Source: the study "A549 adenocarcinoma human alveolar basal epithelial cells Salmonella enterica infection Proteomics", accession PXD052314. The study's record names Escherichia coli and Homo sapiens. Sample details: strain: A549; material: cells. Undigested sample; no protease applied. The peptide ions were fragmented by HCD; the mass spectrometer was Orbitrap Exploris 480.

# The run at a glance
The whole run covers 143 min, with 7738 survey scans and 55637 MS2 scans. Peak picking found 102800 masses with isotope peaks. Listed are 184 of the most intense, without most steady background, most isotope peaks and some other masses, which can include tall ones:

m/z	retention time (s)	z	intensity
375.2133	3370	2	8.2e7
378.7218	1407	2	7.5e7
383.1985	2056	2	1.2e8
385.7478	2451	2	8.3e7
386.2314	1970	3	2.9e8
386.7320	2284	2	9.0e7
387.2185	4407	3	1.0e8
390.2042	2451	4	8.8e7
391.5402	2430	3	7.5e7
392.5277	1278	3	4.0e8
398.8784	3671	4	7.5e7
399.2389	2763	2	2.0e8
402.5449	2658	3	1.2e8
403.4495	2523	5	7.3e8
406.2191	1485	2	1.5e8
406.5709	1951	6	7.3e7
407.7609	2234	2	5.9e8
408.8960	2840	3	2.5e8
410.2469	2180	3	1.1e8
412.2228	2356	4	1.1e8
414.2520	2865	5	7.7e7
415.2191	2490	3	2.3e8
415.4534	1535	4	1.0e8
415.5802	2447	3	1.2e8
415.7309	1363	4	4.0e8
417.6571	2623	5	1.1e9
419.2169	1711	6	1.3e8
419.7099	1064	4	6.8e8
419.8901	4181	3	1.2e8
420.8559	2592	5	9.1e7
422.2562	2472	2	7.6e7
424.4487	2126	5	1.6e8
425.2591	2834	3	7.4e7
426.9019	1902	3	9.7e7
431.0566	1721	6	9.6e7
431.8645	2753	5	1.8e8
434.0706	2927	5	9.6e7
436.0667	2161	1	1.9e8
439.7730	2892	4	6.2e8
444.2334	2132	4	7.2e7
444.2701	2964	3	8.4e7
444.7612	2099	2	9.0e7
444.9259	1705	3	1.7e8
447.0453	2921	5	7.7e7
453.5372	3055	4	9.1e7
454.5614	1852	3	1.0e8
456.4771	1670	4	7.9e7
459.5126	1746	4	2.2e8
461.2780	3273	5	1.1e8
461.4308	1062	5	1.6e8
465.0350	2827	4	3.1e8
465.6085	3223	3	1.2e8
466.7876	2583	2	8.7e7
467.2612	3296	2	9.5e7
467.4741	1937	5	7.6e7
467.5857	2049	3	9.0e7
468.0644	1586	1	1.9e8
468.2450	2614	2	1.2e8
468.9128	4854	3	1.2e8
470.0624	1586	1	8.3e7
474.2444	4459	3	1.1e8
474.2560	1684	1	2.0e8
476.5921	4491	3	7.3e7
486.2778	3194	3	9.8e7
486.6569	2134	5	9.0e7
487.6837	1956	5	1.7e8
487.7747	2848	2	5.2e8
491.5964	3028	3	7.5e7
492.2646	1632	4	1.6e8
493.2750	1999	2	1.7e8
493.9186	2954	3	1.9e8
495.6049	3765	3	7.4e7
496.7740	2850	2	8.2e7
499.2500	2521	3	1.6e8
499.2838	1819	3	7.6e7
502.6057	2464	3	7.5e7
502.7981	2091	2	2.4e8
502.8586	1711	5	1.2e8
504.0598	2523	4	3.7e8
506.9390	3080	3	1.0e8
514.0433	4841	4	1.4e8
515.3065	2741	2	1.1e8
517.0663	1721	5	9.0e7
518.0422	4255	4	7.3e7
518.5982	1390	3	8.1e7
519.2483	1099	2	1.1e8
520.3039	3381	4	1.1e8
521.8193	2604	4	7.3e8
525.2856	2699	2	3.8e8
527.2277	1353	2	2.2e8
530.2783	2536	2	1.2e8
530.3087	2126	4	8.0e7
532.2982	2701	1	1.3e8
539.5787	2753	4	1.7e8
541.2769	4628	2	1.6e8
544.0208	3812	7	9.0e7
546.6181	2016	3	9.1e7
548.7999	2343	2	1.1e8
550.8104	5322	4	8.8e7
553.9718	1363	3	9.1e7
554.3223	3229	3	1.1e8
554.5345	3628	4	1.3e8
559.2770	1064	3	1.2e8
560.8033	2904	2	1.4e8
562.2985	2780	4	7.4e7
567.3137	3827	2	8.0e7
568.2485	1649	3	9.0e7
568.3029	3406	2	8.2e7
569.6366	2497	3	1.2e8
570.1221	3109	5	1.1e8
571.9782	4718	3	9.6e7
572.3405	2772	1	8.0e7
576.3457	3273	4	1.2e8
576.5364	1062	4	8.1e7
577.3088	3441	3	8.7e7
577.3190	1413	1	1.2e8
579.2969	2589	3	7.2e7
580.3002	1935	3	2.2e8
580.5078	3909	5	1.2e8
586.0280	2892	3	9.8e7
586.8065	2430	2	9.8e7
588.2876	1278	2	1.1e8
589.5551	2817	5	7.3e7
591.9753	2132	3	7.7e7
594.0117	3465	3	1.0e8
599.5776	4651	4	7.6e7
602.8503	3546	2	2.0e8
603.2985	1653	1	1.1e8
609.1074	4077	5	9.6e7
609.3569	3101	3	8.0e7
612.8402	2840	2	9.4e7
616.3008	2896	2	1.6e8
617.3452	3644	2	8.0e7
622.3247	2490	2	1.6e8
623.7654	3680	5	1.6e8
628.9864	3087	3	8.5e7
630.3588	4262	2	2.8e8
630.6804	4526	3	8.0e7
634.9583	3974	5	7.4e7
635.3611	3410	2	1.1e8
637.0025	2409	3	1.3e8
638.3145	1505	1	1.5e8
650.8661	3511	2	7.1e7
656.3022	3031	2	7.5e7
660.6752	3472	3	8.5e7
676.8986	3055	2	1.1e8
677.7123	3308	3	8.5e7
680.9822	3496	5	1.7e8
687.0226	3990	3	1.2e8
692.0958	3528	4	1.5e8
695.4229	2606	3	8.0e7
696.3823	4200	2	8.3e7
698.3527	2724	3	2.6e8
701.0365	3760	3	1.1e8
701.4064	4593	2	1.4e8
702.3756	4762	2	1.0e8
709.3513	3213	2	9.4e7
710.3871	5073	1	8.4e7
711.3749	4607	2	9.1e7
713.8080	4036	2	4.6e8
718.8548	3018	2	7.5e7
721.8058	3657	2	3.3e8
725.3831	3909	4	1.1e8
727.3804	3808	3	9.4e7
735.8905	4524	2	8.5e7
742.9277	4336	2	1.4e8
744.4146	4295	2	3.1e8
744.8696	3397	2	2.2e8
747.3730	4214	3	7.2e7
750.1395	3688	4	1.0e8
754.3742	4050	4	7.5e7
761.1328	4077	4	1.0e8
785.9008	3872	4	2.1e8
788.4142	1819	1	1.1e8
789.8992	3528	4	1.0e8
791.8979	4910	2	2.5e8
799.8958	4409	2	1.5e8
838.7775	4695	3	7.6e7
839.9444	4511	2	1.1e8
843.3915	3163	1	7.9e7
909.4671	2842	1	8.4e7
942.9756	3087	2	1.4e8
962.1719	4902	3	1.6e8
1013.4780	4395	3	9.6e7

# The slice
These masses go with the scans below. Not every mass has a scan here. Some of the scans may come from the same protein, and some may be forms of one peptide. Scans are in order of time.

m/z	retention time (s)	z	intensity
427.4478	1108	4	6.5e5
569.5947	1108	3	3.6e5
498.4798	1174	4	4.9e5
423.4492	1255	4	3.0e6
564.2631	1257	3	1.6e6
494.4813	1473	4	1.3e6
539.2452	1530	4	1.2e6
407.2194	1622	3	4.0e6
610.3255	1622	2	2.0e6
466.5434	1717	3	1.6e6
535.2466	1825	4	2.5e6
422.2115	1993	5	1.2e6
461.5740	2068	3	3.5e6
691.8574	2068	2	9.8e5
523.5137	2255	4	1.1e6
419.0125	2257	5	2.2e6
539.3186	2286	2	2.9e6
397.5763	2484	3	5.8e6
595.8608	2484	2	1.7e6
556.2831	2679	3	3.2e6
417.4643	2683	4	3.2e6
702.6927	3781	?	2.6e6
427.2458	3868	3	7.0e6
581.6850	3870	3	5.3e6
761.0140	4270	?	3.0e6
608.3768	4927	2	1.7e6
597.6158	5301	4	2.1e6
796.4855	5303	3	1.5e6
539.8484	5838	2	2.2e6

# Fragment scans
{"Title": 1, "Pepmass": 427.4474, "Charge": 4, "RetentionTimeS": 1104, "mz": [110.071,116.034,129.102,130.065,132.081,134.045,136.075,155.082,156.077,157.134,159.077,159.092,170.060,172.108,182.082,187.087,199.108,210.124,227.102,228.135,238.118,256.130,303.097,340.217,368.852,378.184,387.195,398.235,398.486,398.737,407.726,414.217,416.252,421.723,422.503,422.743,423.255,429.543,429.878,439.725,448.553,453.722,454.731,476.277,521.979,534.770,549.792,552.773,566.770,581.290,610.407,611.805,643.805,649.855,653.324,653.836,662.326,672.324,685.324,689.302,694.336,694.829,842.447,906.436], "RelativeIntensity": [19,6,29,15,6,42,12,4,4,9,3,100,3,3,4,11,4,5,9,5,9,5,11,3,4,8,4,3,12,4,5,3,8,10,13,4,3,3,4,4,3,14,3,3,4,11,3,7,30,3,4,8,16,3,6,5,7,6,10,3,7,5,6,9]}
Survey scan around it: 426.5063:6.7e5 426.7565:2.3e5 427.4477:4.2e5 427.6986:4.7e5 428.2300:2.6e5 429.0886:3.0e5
Matches:
1. HRM(ox)EKAHPEPGTWD (0.90)
Source protein: Sulfotransferase 1A3 (SULT1A3, P0DMM9)
Peak labels: [(159.092, "W immonium"), (134.045, "y1"), (566.770, "b9++"), (110.071, "H immonium"), (643.805, "b11++"), (453.722, "b7++"), (685.324, "b12-H2O++"), (906.436, "b7"), (238.118, "internal PGT-H2O"), (227.102, "internal PE"), (378.184, "b9+++"), (694.336, "b12++"), (116.034, "y1-H2O"), (256.130, "internal PGT"), (155.082, "internal PG"), (199.108, "internal PE-CO"), (429.878, "b11+++ isotope"), (159.077, "internal GT"), (429.543, "b11+++")]

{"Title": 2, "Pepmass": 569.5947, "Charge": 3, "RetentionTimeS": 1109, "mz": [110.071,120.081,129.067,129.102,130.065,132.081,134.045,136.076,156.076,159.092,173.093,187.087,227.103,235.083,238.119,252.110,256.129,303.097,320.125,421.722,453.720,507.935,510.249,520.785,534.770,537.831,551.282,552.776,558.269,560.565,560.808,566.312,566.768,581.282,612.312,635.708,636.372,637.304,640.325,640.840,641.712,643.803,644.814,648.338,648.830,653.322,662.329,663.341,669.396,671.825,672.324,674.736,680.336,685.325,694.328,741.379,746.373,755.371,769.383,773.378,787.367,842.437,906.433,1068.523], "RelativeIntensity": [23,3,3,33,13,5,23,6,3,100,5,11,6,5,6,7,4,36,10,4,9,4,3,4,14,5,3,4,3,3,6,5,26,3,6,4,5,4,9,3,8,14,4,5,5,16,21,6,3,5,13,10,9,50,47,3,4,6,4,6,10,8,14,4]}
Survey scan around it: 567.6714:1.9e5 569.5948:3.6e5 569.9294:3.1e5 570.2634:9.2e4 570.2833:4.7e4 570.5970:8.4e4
The same neutral mass as scan 1, in a different charge state and at about the same time. Recurring here: scan 1's b7, b7++, b9++, b11++, b12++ and y1.
Matches:
1. HRM(ox)EKAHPEPGTWD (0.90)
Source protein: Sulfotransferase 1A3 (SULT1A3, P0DMM9)
Peak labels: [(159.092, "W immonium"), (685.325, "b12-H2O++"), (694.328, "b12++"), (566.768, "b9++"), (134.045, "y1"), (110.071, "H immonium"), (906.433, "b7"), (643.803, "b11++"), (787.367, "b13++"), (320.125, "y2"), (453.720, "b7++"), (842.437, "b7-CH4SO"), (238.119, "internal PGT-H2O"), (227.103, "internal PE"), (769.383, "b6"), (256.129, "internal PGT"), (1068.523, "b9-CH4SO"), (741.379, "a6")]

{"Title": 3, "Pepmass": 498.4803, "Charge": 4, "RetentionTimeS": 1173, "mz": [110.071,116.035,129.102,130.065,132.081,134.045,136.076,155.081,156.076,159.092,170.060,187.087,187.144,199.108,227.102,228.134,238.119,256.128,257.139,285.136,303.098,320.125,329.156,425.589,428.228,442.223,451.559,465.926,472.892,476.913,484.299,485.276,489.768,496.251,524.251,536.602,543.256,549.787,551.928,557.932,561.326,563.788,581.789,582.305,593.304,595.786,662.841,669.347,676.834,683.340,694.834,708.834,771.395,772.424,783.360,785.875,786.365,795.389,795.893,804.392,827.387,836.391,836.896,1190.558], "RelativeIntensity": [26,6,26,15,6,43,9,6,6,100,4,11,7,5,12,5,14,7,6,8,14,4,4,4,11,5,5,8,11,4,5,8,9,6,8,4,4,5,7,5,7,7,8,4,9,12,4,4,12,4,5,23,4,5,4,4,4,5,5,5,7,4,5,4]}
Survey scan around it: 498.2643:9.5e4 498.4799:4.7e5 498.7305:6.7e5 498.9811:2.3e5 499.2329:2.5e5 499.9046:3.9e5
Relative to scan 2, this peptide measures about 284.13 Da heavier. Shared peaks include that scan's y1 and y2. Shifted by that mass, divided by the ion's charge: scan 2's b7 to 1190.558 (b9 here), b7++ to 595.786 (b9++ here), b9++ to 708.834 (b11++ here), b11++ to 785.875 (b13++ here), b12++ to 836.391 (b14++ here).
Matches:
1. HFHRM(ox)EKAHPEPGTWD (0.90)
Source protein: Sulfotransferase 1A3 (SULT1A3, P0DMM9)
Peak labels: [(159.092, "W immonium"), (134.045, "y1"), (110.071, "H immonium"), (708.834, "b11++"), (238.119, "internal PGT-H2O"), (595.786, "b9++"), (227.102, "internal PE"), (472.892, "b11+++"), (524.251, "b13+++"), (285.136, "b2"), (256.128, "internal PGT"), (827.387, "b14-H2O++"), (116.035, "y1-H2O"), (257.139, "a2"), (155.081, "internal PG"), (557.932, "b14+++"), (199.108, "internal PE-CO"), (836.896, "b14++ isotope"), (785.875, "b13++"), (836.391, "b14++"), (320.125, "y2"), (1190.558, "b9")]

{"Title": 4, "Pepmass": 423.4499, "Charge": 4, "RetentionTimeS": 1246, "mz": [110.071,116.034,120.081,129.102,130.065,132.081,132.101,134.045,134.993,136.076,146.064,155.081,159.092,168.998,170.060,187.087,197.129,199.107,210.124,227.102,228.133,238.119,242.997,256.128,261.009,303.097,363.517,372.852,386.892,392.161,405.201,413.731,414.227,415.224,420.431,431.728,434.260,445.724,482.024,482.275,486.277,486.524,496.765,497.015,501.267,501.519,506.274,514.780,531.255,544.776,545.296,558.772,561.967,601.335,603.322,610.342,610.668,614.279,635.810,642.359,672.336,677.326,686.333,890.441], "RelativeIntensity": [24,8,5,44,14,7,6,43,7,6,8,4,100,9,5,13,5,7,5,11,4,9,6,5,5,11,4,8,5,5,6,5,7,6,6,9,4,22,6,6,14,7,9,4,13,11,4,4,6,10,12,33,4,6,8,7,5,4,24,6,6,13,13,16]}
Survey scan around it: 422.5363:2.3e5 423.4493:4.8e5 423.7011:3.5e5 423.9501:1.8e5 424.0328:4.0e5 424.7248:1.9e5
Against scan 1, the neutral mass is about 15.99 Da lighter. Recurring here: scan 1's y1. Shifted by that mass, divided by the ion's charge: that scan's b7 to 890.441, b7++ to 445.724, b9++ to 558.772, b9+++ to 372.852, b11++ to 635.810.
Matches:
1. HRMEKAHPEPGTWD (0.90)
Source protein: Sulfotransferase 1A3 (SULT1A3, P0DMM9)
Peak labels: [(159.092, "W immonium"), (134.045, "y1"), (558.772, "b9++"), (110.071, "H immonium"), (635.810, "b11++"), (445.724, "b7++"), (890.441, "b7"), (686.333, "b12++"), (677.326, "b12-H2O++"), (227.102, "internal PE"), (238.119, "internal PGT-H2O"), (372.852, "b9+++"), (116.034, "y1-H2O"), (199.107, "internal PE-CO"), (405.201, "b10+++"), (256.128, "internal PGT"), (155.081, "internal PG")]

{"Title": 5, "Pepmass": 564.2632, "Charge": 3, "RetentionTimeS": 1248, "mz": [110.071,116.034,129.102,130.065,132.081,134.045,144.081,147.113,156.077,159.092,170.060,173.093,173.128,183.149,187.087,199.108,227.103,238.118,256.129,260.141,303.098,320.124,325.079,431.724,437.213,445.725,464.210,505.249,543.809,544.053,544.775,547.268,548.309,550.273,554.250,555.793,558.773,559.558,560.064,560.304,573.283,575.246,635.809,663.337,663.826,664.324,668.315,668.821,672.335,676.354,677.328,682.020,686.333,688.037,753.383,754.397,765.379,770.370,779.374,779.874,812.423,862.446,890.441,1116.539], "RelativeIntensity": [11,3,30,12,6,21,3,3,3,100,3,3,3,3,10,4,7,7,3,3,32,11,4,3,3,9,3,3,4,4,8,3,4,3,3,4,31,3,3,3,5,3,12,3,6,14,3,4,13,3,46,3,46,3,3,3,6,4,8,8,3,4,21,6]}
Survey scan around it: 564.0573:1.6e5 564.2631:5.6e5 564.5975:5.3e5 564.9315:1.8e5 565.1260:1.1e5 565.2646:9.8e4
The same neutral mass as scan 4, in a different charge state and at about the same time. Recurring here: that scan's b7, b7++, b9++, b11++, b12++ and y1.
Matches:
1. HRMEKAHPEPGTWD (0.99)
Source protein: Sulfotransferase 1A3 (SULT1A3, P0DMM9)
Peak labels: [(159.092, "W immonium"), (686.333, "b12++"), (677.328, "b12-H2O++"), (558.773, "b9++"), (890.441, "b7"), (134.045, "y1"), (635.809, "b11++"), (320.124, "y2"), (110.071, "H immonium"), (445.725, "b7++"), (779.874, "b13++ isotope"), (779.374, "b13++"), (227.103, "internal PE"), (238.118, "internal PGT-H2O"), (1116.539, "b9"), (862.446, "a7"), (199.108, "internal PE-CO"), (770.370, "b13-H2O++"), (256.129, "internal PGT"), (554.250, "b4"), (753.383, "b6"), (116.034, "y1-H2O"), (575.246, "y5"), (437.213, "b7-NH3++")]

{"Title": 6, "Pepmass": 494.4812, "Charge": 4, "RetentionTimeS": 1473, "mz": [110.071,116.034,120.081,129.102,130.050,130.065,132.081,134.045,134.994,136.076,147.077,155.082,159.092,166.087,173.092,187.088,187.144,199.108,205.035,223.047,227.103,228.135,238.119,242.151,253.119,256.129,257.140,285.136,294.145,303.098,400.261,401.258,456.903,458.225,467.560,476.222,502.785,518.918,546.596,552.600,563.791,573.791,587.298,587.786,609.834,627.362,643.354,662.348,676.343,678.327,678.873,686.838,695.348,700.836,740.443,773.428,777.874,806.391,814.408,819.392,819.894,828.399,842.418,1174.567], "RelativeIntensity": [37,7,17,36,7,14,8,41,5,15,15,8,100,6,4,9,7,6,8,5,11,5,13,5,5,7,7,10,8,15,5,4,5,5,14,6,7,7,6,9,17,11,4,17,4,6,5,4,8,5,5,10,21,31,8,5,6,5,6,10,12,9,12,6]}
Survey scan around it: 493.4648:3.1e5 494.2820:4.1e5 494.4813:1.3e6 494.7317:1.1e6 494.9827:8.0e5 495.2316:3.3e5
Against scan 3, this peptide measures about 16.00 Da lighter. The peaks in common include that scan's b2 and y1. Shifted by that mass, divided by the ion's charge: scan 3's b9 to 1174.567, b9++ to 587.786, b11++ to 700.836, b11+++ to 467.560, b13++ to 777.874.
Matches:
1. HFHRMEKAHPEPGTWD (0.90)
Source protein: Sulfotransferase 1A3 (SULT1A3, P0DMM9)
Peak labels: [(159.092, "W immonium"), (134.045, "y1"), (110.071, "H immonium"), (700.836, "b11++"), (587.786, "b9++"), (120.081, "F immonium"), (467.560, "b11+++"), (238.119, "internal PGT-H2O"), (819.894, "b14-H2O++ isotope"), (227.103, "internal PE"), (285.136, "b2"), (819.392, "b14-H2O++"), (552.600, "b14+++"), (828.399, "b14++"), (155.082, "internal PG"), (518.918, "b13+++"), (256.129, "internal PGT"), (257.140, "a2"), (116.034, "y1-H2O"), (199.108, "internal PE-CO"), (1174.567, "b9"), (777.874, "b13++")]

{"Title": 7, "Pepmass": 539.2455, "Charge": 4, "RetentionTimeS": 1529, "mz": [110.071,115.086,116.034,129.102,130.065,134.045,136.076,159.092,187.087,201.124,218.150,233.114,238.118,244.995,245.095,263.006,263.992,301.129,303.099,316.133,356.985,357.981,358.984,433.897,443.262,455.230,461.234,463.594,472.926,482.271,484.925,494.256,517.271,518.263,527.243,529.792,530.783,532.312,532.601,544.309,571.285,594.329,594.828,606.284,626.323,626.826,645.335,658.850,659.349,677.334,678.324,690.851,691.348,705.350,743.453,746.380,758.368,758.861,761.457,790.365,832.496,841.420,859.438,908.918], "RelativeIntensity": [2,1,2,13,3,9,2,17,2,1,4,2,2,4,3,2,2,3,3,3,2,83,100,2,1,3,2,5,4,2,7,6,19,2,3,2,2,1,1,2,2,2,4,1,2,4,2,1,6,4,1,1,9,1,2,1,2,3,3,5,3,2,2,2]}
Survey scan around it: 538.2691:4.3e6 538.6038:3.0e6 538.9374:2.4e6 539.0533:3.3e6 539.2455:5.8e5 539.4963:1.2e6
Compared with scan 3, the neutral mass is about 163.06 Da heavier. Shared peaks include scan 3's y1. Moved by the same mass, divided by the ion's charge: scan 3's b11++ to 790.365 (b12++ here), b11+++ to 527.243 (b12+++ here).
Matches:
1. YHFHRM(ox)EKAHPEPGTWD (0.60)
Source protein: Sulfotransferase 1A3 (SULT1A3, P0DMM9), if the peptide is right
Peak labels: [(159.092, "W immonium"), (134.045, "y1"), (790.365, "b12++"), (527.243, "b12+++"), (301.129, "b2"), (136.076, "Y immonium"), (908.918, "b15-H2O++"), (110.071, "H immonium"), (116.034, "y1-H2O")]

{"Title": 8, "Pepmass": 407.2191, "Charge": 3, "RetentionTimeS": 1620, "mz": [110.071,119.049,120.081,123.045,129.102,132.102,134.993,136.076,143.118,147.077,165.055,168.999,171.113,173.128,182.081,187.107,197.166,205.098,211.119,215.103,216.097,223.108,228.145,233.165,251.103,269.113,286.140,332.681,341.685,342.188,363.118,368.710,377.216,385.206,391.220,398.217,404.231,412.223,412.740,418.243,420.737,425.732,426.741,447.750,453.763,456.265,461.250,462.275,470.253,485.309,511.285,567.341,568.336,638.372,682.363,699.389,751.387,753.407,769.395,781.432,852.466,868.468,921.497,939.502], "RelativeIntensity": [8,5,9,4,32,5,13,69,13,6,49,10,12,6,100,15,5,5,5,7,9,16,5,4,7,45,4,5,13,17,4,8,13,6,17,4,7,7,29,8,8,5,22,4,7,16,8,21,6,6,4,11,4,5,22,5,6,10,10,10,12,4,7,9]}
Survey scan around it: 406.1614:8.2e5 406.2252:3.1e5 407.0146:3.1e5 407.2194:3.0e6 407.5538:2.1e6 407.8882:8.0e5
Matches:
1. ARNPKDVAVSY (0.99)
Source protein: Sulfotransferase 1A3 (SULT1A3, P0DMM9)
Peak labels: [(182.081, "y1"), (136.076, "Y immonium"), (269.113, "y2"), (426.741, "b8++"), (682.363, "b6"), (391.220, "b7++"), (342.188, "b3"), (187.107, "internal VS"), (341.685, "b6++"), (143.118, "internal VA-CO"), (852.466, "b8"), (171.113, "internal VA"), (567.341, "b5"), (781.432, "b7"), (215.103, "internal DV"), (251.103, "y2-H2O"), (385.206, "internal DVAV"), (211.119, "b2-NH3"), (332.681, "b6-H2O++"), (228.145, "b2"), (286.140, "internal DVA"), (511.285, "internal PKDVA")]

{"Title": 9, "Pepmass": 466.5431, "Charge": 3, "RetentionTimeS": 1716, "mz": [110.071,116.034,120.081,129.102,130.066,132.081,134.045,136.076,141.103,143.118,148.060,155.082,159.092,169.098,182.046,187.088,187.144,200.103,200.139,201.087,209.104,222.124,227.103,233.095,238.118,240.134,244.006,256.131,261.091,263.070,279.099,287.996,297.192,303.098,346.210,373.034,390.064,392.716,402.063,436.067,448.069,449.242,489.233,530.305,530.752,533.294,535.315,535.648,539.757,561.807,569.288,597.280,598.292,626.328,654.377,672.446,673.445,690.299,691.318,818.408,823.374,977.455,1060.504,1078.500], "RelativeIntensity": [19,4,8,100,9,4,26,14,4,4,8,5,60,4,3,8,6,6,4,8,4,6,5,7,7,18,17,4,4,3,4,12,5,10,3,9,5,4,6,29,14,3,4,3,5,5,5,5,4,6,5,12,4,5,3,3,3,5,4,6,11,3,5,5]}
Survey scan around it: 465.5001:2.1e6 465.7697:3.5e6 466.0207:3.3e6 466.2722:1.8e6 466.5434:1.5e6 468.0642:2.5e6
Relative to scan 5, this peptide measures about 293.16 Da lighter. Shared peaks include that scan's y1. Shifted by that mass, divided by the ion's charge: scan 5's b4 to 261.091 (b2 here), b7 to 597.280 (b5 here), b9 to 823.374 (b7 here), b11++ to 489.233 (b9++ here), b12++ to 539.757 (b10++ here).
Matches:
1. MEKAHPEPGTWD (0.99)
Source protein: Sulfotransferase 1A3 (SULT1A3, P0DMM9)
Peak labels: [(159.092, "W immonium"), (134.045, "y1"), (110.071, "H immonium"), (597.280, "b5"), (823.374, "b7"), (233.095, "a2"), (238.118, "internal PGT-H2O"), (569.288, "a5"), (1060.504, "b10-H2O"), (1078.500, "b10"), (530.752, "b10-H2O++"), (256.131, "internal PGT"), (489.233, "b9++"), (261.091, "b2"), (116.034, "y1-H2O"), (539.757, "b10++"), (977.455, "b9")]

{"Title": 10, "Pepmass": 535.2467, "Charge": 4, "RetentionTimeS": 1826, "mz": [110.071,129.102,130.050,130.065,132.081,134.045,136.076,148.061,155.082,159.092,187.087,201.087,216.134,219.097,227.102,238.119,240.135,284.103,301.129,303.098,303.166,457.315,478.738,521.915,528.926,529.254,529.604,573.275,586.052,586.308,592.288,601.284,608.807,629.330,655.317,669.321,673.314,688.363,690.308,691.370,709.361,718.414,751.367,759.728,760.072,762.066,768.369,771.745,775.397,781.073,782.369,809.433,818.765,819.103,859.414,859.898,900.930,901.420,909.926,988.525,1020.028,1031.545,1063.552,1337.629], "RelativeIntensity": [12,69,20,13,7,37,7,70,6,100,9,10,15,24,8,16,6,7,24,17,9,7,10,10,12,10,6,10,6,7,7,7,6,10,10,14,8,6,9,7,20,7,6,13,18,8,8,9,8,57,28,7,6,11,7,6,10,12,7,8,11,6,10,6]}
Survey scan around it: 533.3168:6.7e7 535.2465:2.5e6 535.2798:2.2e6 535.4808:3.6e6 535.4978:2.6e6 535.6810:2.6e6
Against scan 6, this peptide measures about 163.06 Da heavier. The peaks in common include scan 6's y1. Shifted by that mass, divided by the ion's charge: that scan's b9 to 1337.629 (b10 here), b9++ to 669.321 (b10++ here), b11++ to 782.369 (b12++ here), b11+++ to 521.915 (b12+++ here), b13++ to 859.414 (b14++ here).
Matches:
1. YHFHRMEKAHPEPGTWD (0.90)
Source protein: Sulfotransferase 1A3 (SULT1A3, P0DMM9)
Peak labels: [(159.092, "W immonium"), (134.045, "y1"), (782.369, "b12++"), (301.129, "b2"), (669.321, "b10++"), (901.420, "b15-NH3++"), (110.071, "H immonium"), (900.930, "b15-H2O++"), (521.915, "b12+++"), (573.275, "b14+++"), (690.308, "y12-H2O++"), (909.926, "b15++"), (859.414, "b14++"), (136.076, "Y immonium"), (1337.629, "b10")]

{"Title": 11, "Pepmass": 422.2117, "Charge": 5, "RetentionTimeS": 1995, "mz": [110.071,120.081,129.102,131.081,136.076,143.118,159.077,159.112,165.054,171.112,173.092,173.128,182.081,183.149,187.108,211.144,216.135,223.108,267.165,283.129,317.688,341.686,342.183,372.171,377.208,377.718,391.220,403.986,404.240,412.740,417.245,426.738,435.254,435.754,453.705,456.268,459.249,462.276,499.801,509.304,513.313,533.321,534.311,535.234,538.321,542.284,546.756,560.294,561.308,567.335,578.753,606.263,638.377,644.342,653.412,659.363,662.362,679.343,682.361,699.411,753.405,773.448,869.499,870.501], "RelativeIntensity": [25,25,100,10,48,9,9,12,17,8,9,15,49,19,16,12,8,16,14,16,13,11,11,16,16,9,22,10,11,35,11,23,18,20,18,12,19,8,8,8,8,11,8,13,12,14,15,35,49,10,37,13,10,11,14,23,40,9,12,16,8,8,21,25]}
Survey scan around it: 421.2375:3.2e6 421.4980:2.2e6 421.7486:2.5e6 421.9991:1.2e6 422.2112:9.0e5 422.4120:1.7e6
Compared with scan 8, this peptide measures about 887.39 Da heavier. Recurring here: that scan's b3, b5, b6, b6++, b7++ and b8++.
Matches:
1. ARNPKDVAVSYYHFHRM(ox) (0.99)
Source protein: Sulfotransferase 1A3 (SULT1A3, P0DMM9)
Peak labels: [(136.076, "Y immonium"), (578.753, "y8++"), (120.081, "F immonium"), (110.071, "H immonium"), (426.738, "b8++"), (391.220, "b7++"), (453.705, "y6++"), (372.171, "y5++"), (546.756, "y8-CH4SO++"), (542.284, "y4-CH4SO"), (535.234, "y7++"), (682.361, "b6"), (341.686, "b6++"), (342.183, "b3"), (567.335, "b5"), (679.343, "y16+++")]
Probable second peptide in the scan: ASKSVNVKPLVTHRF, 4+, precursor 421.50. Ions: b2 159.077, y3 459.249, y4 560.294, y5 659.363, y7 869.499

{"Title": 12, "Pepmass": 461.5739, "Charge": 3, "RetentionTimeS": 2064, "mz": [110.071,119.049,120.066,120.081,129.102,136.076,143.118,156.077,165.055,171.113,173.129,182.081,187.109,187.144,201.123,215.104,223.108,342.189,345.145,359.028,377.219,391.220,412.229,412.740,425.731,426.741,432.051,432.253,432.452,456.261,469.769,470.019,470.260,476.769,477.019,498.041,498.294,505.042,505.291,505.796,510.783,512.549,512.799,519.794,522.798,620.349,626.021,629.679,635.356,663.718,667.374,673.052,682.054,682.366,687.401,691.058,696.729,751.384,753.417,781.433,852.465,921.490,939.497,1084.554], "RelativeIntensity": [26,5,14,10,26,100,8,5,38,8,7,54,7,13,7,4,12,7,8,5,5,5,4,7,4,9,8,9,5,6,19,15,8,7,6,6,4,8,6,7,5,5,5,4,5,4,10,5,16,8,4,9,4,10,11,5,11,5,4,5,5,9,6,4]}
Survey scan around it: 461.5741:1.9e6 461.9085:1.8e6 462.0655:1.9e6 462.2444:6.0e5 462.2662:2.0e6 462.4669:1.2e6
Relative to scan 8, this peptide measures about 163.06 Da heavier. The peaks in common include scan 8's b3, b6, b7, b7++, b8, b8++ and y1.
Matches:
1. ARNPKDVAVSYY (0.98)
Source protein: Sulfotransferase 1A3 (SULT1A3, P0DMM9)
Peak labels: [(136.076, "Y immonium"), (182.081, "y1"), (682.366, "b6"), (426.741, "b8++"), (345.145, "y2"), (342.189, "b3"), (510.783, "b10-H2O++"), (852.465, "b8"), (391.220, "b7++"), (781.433, "b7"), (519.794, "b10++")]

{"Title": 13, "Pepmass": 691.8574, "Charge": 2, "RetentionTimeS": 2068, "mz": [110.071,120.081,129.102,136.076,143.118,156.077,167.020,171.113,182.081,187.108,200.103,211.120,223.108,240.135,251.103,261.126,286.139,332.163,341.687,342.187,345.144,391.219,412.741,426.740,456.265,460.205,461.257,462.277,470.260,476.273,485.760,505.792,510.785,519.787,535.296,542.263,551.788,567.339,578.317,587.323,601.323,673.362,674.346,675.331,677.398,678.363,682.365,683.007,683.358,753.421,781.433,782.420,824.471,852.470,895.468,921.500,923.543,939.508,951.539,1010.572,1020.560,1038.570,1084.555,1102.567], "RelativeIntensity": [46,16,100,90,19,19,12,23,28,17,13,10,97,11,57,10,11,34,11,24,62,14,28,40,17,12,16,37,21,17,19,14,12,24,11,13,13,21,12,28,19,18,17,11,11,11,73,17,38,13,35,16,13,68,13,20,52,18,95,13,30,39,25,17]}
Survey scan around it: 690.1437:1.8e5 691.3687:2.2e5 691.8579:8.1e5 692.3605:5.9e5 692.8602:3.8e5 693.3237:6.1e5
The same neutral mass as scan 12, at another charge and at about the same time. Shared peaks include scan 12's b6, b7, b7++, b8, b8++, b10++, y1 and y2.
Matches:
1. ARNPKDVAVSYY (0.99)
Source protein: Sulfotransferase 1A3 (SULT1A3, P0DMM9)
Peak labels: [(223.108, "internal SY-CO"), (951.539, "b9"), (136.076, "Y immonium"), (682.365, "b6"), (852.470, "b8"), (345.144, "y2"), (251.103, "internal SY"), (923.543, "a9"), (426.740, "b8++"), (1038.570, "b10"), (781.433, "b7"), (1020.560, "b10-H2O"), (182.081, "y1"), (519.787, "b10++"), (342.187, "b3"), (171.113, "internal VA"), (567.339, "b5"), (143.118, "internal VA-CO"), (601.323, "b11++"), (476.273, "b9++"), (187.108, "internal VS"), (391.219, "b7++"), (824.471, "a8"), (1010.572, "a10"), (510.785, "b10-H2O++"), (286.139, "internal DVA"), (341.687, "b6++"), (211.120, "b2-NH3")]

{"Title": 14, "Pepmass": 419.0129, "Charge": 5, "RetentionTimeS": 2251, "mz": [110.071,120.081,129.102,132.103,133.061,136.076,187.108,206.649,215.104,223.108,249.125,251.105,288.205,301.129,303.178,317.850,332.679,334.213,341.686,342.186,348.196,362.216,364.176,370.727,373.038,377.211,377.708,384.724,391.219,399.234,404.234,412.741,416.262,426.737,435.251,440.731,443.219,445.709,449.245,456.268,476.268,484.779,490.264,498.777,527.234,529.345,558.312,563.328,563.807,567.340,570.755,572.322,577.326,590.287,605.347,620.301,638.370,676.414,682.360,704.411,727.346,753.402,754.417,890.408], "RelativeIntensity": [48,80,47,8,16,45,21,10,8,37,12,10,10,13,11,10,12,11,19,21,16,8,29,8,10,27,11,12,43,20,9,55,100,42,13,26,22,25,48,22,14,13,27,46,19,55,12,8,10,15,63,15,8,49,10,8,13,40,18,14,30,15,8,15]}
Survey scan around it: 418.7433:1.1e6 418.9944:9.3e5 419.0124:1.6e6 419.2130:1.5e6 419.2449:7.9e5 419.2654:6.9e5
Against scan 11, the neutral mass is about 15.99 Da lighter. The peaks in common include that scan's b3, b5, b6, b6++, b7++ and b8++. Shifted by that mass, divided by the ion's charge: scan 11's y5++ to 364.176, y6++ to 445.709, y7++ to 527.234, y8++ to 570.755.
Matches:
1. ARNPKDVAVSYYHFHRM (0.99)
Source protein: Sulfotransferase 1A3 (SULT1A3, P0DMM9)
Peak labels: [(120.081, "F immonium"), (570.755, "y8++"), (590.287, "y4"), (110.071, "H immonium"), (136.076, "Y immonium"), (391.219, "b7++"), (426.737, "b8++"), (223.108, "internal SY-CO"), (727.346, "y5"), (364.176, "y5++"), (445.709, "y6++"), (443.219, "y3"), (187.108, "internal VS"), (342.186, "b3"), (527.234, "y7++"), (341.686, "b6++"), (682.360, "b6"), (890.408, "y6"), (567.340, "b5"), (476.268, "b9++"), (301.129, "internal YH"), (332.679, "b6-H2O++"), (251.105, "internal SY"), (317.850, "b9+++"), (215.104, "internal DV")]

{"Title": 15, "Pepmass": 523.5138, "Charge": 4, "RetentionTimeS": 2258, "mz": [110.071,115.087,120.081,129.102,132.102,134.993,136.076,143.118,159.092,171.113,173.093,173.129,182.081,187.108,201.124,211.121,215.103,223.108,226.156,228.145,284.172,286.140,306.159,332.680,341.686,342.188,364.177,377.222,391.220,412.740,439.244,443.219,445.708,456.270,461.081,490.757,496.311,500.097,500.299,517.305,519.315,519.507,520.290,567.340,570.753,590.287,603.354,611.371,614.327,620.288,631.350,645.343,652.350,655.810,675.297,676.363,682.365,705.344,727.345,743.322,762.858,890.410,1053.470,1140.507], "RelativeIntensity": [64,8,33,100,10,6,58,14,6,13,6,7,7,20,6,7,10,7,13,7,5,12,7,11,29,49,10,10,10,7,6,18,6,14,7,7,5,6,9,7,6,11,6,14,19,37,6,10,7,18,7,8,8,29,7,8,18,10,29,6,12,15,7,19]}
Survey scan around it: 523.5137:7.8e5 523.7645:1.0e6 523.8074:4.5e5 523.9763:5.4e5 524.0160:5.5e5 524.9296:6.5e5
Same neutral mass as scan 14, in a different charge state and at about the same time. Recurring here: that scan's b7++, y3, y4, y5, y5++, y6, y6++ and y8++.
Matches:
1. ARNPKDVAVSYYHFHRM (0.99)
Source protein: Sulfotransferase 1A3 (SULT1A3, P0DMM9)
Peak labels: [(110.071, "H immonium"), (136.076, "Y immonium"), (342.188, "b3"), (590.287, "y4"), (120.081, "F immonium"), (341.686, "b6++"), (655.810, "y10++"), (727.345, "y5"), (187.108, "internal VS"), (570.753, "y8++"), (1140.507, "y8"), (443.219, "y3"), (620.288, "y9++"), (682.365, "b6"), (890.410, "y6"), (567.340, "b5"), (143.118, "internal VA-CO"), (226.156, "internal PK"), (171.113, "internal VA"), (286.140, "internal DVA"), (762.858, "y12++"), (332.680, "b6-H2O++"), (705.344, "y11++"), (215.103, "internal DV"), (364.177, "y5++"), (391.220, "b7++"), (211.121, "b2-NH3"), (228.145, "b2"), (1053.470, "y7"), (306.159, "y2"), (445.708, "y6++"), (439.244, "b4"), (284.172, "b5++")]

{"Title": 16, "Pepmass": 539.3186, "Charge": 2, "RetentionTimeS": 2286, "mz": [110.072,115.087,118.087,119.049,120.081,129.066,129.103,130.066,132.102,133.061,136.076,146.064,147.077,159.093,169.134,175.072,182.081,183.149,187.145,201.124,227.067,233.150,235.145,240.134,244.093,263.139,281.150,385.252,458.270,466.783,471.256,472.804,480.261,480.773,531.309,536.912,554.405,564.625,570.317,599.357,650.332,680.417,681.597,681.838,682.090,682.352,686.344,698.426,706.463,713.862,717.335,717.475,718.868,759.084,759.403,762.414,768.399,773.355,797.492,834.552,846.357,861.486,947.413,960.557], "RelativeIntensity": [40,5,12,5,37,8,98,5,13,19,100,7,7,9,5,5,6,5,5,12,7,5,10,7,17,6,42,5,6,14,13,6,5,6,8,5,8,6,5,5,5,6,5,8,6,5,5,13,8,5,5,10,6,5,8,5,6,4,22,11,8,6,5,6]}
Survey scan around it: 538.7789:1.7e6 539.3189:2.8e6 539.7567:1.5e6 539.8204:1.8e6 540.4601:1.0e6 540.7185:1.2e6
Matches:
1. DQKVKVVYV (0.99)
Source protein: Sulfotransferase 1A3 (SULT1A3, P0DMM9) (or a close relative)
Peak labels: [(136.076, "Y immonium"), (281.150, "y2"), (797.492, "b7"), (244.093, "b2"), (698.426, "b6"), (471.256, "b4"), (118.087, "y1"), (834.552, "y7"), (706.463, "y6"), (227.067, "b2-NH3"), (680.417, "b6-H2O"), (263.139, "y2-H2O"), (480.773, "b8++"), (960.557, "b8"), (599.357, "b5")]

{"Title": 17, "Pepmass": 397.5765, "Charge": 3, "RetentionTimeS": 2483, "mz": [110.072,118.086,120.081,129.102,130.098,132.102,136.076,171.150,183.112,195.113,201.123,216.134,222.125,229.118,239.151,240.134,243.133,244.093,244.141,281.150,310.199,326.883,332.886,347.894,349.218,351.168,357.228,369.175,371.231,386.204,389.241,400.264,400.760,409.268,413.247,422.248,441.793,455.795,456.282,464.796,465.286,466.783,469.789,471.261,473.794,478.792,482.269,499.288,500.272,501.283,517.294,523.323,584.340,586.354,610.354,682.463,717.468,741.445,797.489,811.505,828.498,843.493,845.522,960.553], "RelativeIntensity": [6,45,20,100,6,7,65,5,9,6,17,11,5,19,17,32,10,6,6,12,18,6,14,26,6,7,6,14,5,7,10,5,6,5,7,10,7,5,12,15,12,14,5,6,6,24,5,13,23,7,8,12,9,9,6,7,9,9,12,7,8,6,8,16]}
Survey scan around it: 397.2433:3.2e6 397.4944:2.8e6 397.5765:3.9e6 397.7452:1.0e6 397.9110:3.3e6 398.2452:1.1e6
Compared with scan 16, the neutral mass is about 113.09 Da heavier. The peaks in common include scan 16's y1 and y2. Moved by the same mass: that scan's b4 to 584.340 (b5 here), b6 to 811.505 (b7 here).
Matches:
1. LDQKVKVVYV (0.99)
Source protein: Sulfotransferase 1A3 (SULT1A3, P0DMM9) (or a close relative)
Peak labels: [(136.076, "Y immonium"), (118.086, "y1"), (229.118, "b2"), (201.123, "a2"), (281.150, "y2"), (584.340, "b5"), (811.505, "b7"), (455.795, "b8++")]

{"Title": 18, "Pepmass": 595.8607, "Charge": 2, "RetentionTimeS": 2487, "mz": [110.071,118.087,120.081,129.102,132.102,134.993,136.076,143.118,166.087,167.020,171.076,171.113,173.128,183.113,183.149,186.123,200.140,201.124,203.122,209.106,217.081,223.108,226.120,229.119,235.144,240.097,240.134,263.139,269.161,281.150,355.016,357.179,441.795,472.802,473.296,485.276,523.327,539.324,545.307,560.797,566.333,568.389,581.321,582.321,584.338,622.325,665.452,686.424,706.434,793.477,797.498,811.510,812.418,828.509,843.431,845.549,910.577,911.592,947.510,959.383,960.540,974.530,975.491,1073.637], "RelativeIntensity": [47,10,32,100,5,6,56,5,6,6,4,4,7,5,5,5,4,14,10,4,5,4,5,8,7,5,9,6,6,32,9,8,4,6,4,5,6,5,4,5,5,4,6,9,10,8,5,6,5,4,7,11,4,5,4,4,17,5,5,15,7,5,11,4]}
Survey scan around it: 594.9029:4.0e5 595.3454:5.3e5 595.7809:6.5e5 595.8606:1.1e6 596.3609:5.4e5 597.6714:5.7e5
The same neutral mass as scan 17, at another charge and at about the same time. Shared peaks include that scan's b2, b5, b7, y1 and y2.
Matches:
1. LDQKVKVVYV (0.99)
Source protein: Sulfotransferase 1A3 (SULT1A3, P0DMM9) (or a close relative)
Peak labels: [(136.076, "Y immonium"), (281.150, "y2"), (910.577, "b8"), (201.124, "a2"), (811.510, "b7"), (118.087, "y1"), (584.338, "b5"), (229.119, "b2"), (357.179, "b3"), (263.139, "y2-H2O"), (566.333, "b5-H2O"), (539.324, "y9++"), (485.276, "b4"), (473.296, "y8-NH3++"), (1073.637, "b9")]

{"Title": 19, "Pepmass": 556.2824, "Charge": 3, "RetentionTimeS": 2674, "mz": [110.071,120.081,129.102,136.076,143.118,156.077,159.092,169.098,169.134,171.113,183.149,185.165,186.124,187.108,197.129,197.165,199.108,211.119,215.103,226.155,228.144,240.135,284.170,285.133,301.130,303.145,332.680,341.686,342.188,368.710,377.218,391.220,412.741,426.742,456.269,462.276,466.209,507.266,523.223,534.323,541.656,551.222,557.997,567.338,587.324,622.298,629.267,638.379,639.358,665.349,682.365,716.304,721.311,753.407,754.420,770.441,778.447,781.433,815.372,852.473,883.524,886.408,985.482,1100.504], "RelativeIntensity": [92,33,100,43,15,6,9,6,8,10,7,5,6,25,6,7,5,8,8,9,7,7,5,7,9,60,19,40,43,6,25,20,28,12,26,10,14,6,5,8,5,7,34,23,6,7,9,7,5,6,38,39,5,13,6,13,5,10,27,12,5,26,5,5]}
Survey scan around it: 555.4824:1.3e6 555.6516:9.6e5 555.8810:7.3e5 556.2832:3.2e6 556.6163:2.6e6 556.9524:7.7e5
Relative to scan 13, the neutral mass is about 284.13 Da heavier. Shared peaks include scan 13's b3, b5, b6, b6++, b7, b7++, b8 and b8++. Shifted by that mass: scan 13's y1 to 466.209 (y3 here), y2 to 629.267 (y4 here).
Matches:
1. ARNPKDVAVSYYHF (0.99)
Source protein: Sulfotransferase 1A3 (SULT1A3, P0DMM9)
Peak labels: [(110.071, "H immonium"), (303.145, "y2"), (342.188, "b3"), (136.076, "Y immonium"), (341.686, "b6++"), (716.304, "y5"), (682.365, "b6"), (120.081, "F immonium"), (815.372, "y6"), (886.408, "y7"), (187.108, "internal VS"), (567.338, "b5"), (391.220, "b7++"), (332.680, "b6-H2O++"), (143.118, "internal VA-CO"), (466.209, "y3"), (852.473, "b8"), (426.742, "b8++"), (171.113, "internal VA"), (781.433, "b7"), (226.155, "internal PK"), (301.130, "internal YH"), (629.267, "y4"), (215.103, "internal DV"), (211.119, "b2-NH3"), (551.222, "internal SYYH"), (228.144, "b2"), (285.133, "y2-H2O"), (169.098, "internal VS-H2O"), (985.482, "y8"), (1100.504, "y9"), (284.170, "b5++")]

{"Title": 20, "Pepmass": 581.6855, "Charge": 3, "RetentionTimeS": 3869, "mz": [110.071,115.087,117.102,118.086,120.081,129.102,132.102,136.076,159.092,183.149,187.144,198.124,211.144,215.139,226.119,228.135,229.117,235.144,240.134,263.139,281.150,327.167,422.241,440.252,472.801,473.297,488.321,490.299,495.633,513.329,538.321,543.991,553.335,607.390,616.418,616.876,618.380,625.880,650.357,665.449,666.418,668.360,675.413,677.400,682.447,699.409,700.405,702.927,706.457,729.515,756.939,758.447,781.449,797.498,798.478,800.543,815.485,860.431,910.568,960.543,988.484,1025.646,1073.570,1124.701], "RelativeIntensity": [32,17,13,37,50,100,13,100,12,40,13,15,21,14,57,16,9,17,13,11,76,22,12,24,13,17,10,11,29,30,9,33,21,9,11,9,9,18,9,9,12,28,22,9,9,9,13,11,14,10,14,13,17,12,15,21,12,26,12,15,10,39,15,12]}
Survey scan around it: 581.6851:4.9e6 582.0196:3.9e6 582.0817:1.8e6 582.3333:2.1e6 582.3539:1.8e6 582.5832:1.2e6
Against scan 17, this peptide measures about 552.33 Da heavier. Shared peaks include that scan's y1 and y2. Moved by the same mass: that scan's b2 to 781.449 (b7 here).
Matches:
1. LPQTLLDQKVKVVYV (0.99)
Source protein: Sulfotransferase 1A3 (SULT1A3, P0DMM9) (or a close relative)
Peak labels: [(136.076, "Y immonium"), (281.150, "y2"), (183.149, "a2"), (118.086, "y1"), (543.991, "y14+++"), (668.360, "internal PQTLLD"), (440.252, "b4"), (327.167, "internal PQT"), (211.144, "b2"), (553.335, "b5"), (781.449, "b7"), (473.297, "y8-NH3++"), (706.457, "y6"), (758.447, "y13-NH3++"), (422.241, "b4-H2O"), (666.418, "b6"), (815.485, "y14++"), (263.139, "y2-H2O"), (702.927, "y12++")]

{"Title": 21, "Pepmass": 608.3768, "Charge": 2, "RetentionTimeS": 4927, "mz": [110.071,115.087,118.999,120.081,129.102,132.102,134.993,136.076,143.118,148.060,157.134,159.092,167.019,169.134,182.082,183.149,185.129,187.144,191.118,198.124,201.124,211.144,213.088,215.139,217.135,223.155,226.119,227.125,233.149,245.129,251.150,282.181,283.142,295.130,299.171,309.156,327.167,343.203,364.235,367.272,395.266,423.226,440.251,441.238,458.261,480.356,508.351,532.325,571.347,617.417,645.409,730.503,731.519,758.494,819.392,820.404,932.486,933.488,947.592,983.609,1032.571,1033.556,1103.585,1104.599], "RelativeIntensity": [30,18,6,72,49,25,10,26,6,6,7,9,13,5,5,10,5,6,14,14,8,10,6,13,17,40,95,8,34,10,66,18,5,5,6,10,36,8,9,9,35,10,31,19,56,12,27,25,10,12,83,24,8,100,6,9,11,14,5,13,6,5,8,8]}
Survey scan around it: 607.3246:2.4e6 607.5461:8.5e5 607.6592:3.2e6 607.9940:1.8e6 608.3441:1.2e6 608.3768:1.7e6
Matches:
1. HLPLALLPQTL (0.99)
Source protein: Sulfotransferase 1A3 (SULT1A3, P0DMM9) (or a close relative)
Peak labels: [(758.494, "b7"), (226.119, "internal PQ"), (645.409, "b6"), (251.150, "b2"), (458.261, "y4"), (223.155, "a2"), (327.167, "internal PQT"), (395.266, "internal LPLA"), (233.149, "y2"), (440.251, "y4-H2O"), (110.071, "H immonium"), (508.351, "internal PLALL"), (132.102, "y1"), (532.325, "b5"), (730.503, "a7"), (441.238, "y4-NH3"), (282.181, "internal PLA"), (198.124, "internal PQ-CO"), (983.609, "b9"), (215.139, "y2-H2O"), (617.417, "a6"), (309.156, "internal PQT-H2O"), (183.149, "internal LP-CO"), (211.144, "internal LP"), (571.347, "y5"), (157.134, "internal LA-CO"), (185.129, "internal LA"), (947.592, "y9-H2O")]

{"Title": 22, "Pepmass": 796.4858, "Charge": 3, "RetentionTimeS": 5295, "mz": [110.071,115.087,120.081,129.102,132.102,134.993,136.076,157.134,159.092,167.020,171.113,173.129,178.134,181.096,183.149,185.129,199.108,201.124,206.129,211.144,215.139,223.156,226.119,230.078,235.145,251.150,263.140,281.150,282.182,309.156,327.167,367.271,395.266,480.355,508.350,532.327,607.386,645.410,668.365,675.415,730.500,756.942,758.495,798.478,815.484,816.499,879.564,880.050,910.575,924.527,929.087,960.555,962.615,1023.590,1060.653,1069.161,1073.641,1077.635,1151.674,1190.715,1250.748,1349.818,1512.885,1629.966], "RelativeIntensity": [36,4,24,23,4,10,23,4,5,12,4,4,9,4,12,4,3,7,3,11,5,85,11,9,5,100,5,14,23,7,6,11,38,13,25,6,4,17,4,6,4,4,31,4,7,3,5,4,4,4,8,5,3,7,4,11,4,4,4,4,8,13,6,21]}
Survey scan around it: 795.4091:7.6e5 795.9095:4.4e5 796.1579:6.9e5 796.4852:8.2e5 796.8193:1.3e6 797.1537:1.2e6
Compared with scan 21, this peptide measures about 1171.70 Da heavier. Shared peaks include scan 21's b2, b5, b6 and b7. Moved by the same mass: scan 21's y4 to 1629.966 (y14 here).
Matches:
1. HLPLALLPQTLLDQKVKVVYV (0.90)
Source protein: Sulfotransferase 1A3 (SULT1A3, P0DMM9) (or a close relative)
Peak labels: [(251.150, "b2"), (223.156, "a2"), (395.266, "internal LPLA"), (110.071, "H immonium"), (758.495, "b7"), (508.350, "internal PLALL"), (136.076, "Y immonium"), (282.182, "internal PLA"), (1629.966, "y14"), (645.410, "b6"), (281.150, "y2"), (183.149, "internal LP-CO"), (211.144, "internal LP"), (226.119, "internal PQ"), (1069.161, "y19++"), (815.484, "y14++"), (309.156, "internal PQT-H2O"), (327.167, "internal PQT"), (532.327, "b5"), (263.140, "y2-H2O"), (215.139, "internal TL"), (730.500, "a7"), (1077.635, "y9"), (607.386, "y5"), (157.134, "internal LA-CO"), (185.129, "internal LA"), (668.365, "internal PQTLLD"), (1190.715, "y10"), (1060.653, "y19-NH3++"), (962.615, "y8")]

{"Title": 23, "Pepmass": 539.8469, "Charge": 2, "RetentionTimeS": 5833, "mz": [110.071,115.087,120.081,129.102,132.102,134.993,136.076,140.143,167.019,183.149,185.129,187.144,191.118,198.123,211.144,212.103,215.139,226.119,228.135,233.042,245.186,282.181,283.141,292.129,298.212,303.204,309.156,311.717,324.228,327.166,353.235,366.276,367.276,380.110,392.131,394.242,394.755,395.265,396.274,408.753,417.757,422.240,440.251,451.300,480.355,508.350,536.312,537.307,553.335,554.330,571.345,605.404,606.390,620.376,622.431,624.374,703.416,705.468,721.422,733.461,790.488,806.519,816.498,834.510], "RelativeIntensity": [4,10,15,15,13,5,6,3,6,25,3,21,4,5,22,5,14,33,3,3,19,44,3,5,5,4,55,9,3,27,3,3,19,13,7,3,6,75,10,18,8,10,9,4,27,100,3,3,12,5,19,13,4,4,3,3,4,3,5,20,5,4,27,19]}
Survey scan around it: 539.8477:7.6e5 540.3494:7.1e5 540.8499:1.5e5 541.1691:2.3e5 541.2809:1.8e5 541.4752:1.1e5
Matches:
1. PLALLPQTLL (0.99)
Source protein: Sulfotransferase 1A3 (SULT1A3, P0DMM9) (or a close relative)
Peak labels: [(508.350, "b5"), (395.265, "b4"), (309.156, "internal PQT-H2O"), (282.181, "b3"), (226.119, "internal PQ"), (327.166, "internal PQT"), (480.355, "a5"), (816.498, "b8-H2O"), (183.149, "a2"), (211.144, "b2"), (187.144, "internal TL-CO"), (733.461, "b7"), (245.186, "y2"), (571.345, "y5"), (834.510, "b8"), (215.139, "internal TL"), (132.102, "y1"), (605.404, "b6"), (553.335, "y5-H2O"), (440.251, "internal LPQT"), (298.212, "internal LAL"), (198.123, "internal PQ-CO"), (806.519, "a8"), (185.129, "internal LA"), (324.228, "internal LLP"), (705.468, "a7")]

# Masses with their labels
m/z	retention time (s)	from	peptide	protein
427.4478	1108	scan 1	HRM(ox)EKAHPEPGTWD	SULT1A3
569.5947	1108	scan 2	HRM(ox)EKAHPEPGTWD	SULT1A3
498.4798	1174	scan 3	HFHRM(ox)EKAHPEPGTWD	SULT1A3
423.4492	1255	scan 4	HRMEKAHPEPGTWD	SULT1A3
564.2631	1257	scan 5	HRMEKAHPEPGTWD	SULT1A3
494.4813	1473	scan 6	HFHRMEKAHPEPGTWD	SULT1A3
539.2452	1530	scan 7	YHFHRM(ox)EKAHPEPGTWD (uncertain)	SULT1A3, if the peptide is right
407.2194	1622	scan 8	ARNPKDVAVSY	SULT1A3
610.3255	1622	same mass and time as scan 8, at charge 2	ARNPKDVAVSY	SULT1A3
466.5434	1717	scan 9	MEKAHPEPGTWD	SULT1A3
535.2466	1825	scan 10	YHFHRMEKAHPEPGTWD	SULT1A3
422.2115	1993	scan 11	ARNPKDVAVSYYHFHRM(ox)	SULT1A3
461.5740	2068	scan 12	ARNPKDVAVSYY	SULT1A3
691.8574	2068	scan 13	ARNPKDVAVSYY	SULT1A3
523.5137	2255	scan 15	ARNPKDVAVSYYHFHRM	SULT1A3
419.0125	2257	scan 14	ARNPKDVAVSYYHFHRM	SULT1A3
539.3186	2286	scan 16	DQKVKVVYV	SULT1A3 (or a close relative)
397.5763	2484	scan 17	LDQKVKVVYV	SULT1A3 (or a close relative)
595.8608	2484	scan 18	LDQKVKVVYV	SULT1A3 (or a close relative)
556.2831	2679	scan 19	ARNPKDVAVSYYHF	SULT1A3
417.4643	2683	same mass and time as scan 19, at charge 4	ARNPKDVAVSYYHF	SULT1A3
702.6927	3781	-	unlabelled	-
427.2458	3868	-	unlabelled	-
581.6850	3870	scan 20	LPQTLLDQKVKVVYV	SULT1A3 (or a close relative)
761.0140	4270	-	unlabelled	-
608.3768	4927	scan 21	HLPLALLPQTL	SULT1A3 (or a close relative)
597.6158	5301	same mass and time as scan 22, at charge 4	HLPLALLPQTLLDQKVKVVYV	SULT1A3 (or a close relative)
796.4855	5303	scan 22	HLPLALLPQTLLDQKVKVVYV	SULT1A3 (or a close relative)
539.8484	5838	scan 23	PLALLPQTLL	SULT1A3 (or a close relative)

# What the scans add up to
- Scans 1, 2, 3, 4, 5, 6, 8, 9, 10, 11, 12, 13, 14, 15, 16, 17, 18, 19, 20, 21, 22 and 23: 14 peptides of Sulfotransferase 1A3 (SULT1A3, P0DMM9). These scans cover residues 108-156 of its 295 residues. 6 of the peptides could also come from a close relative. Scan 7 may belong here too.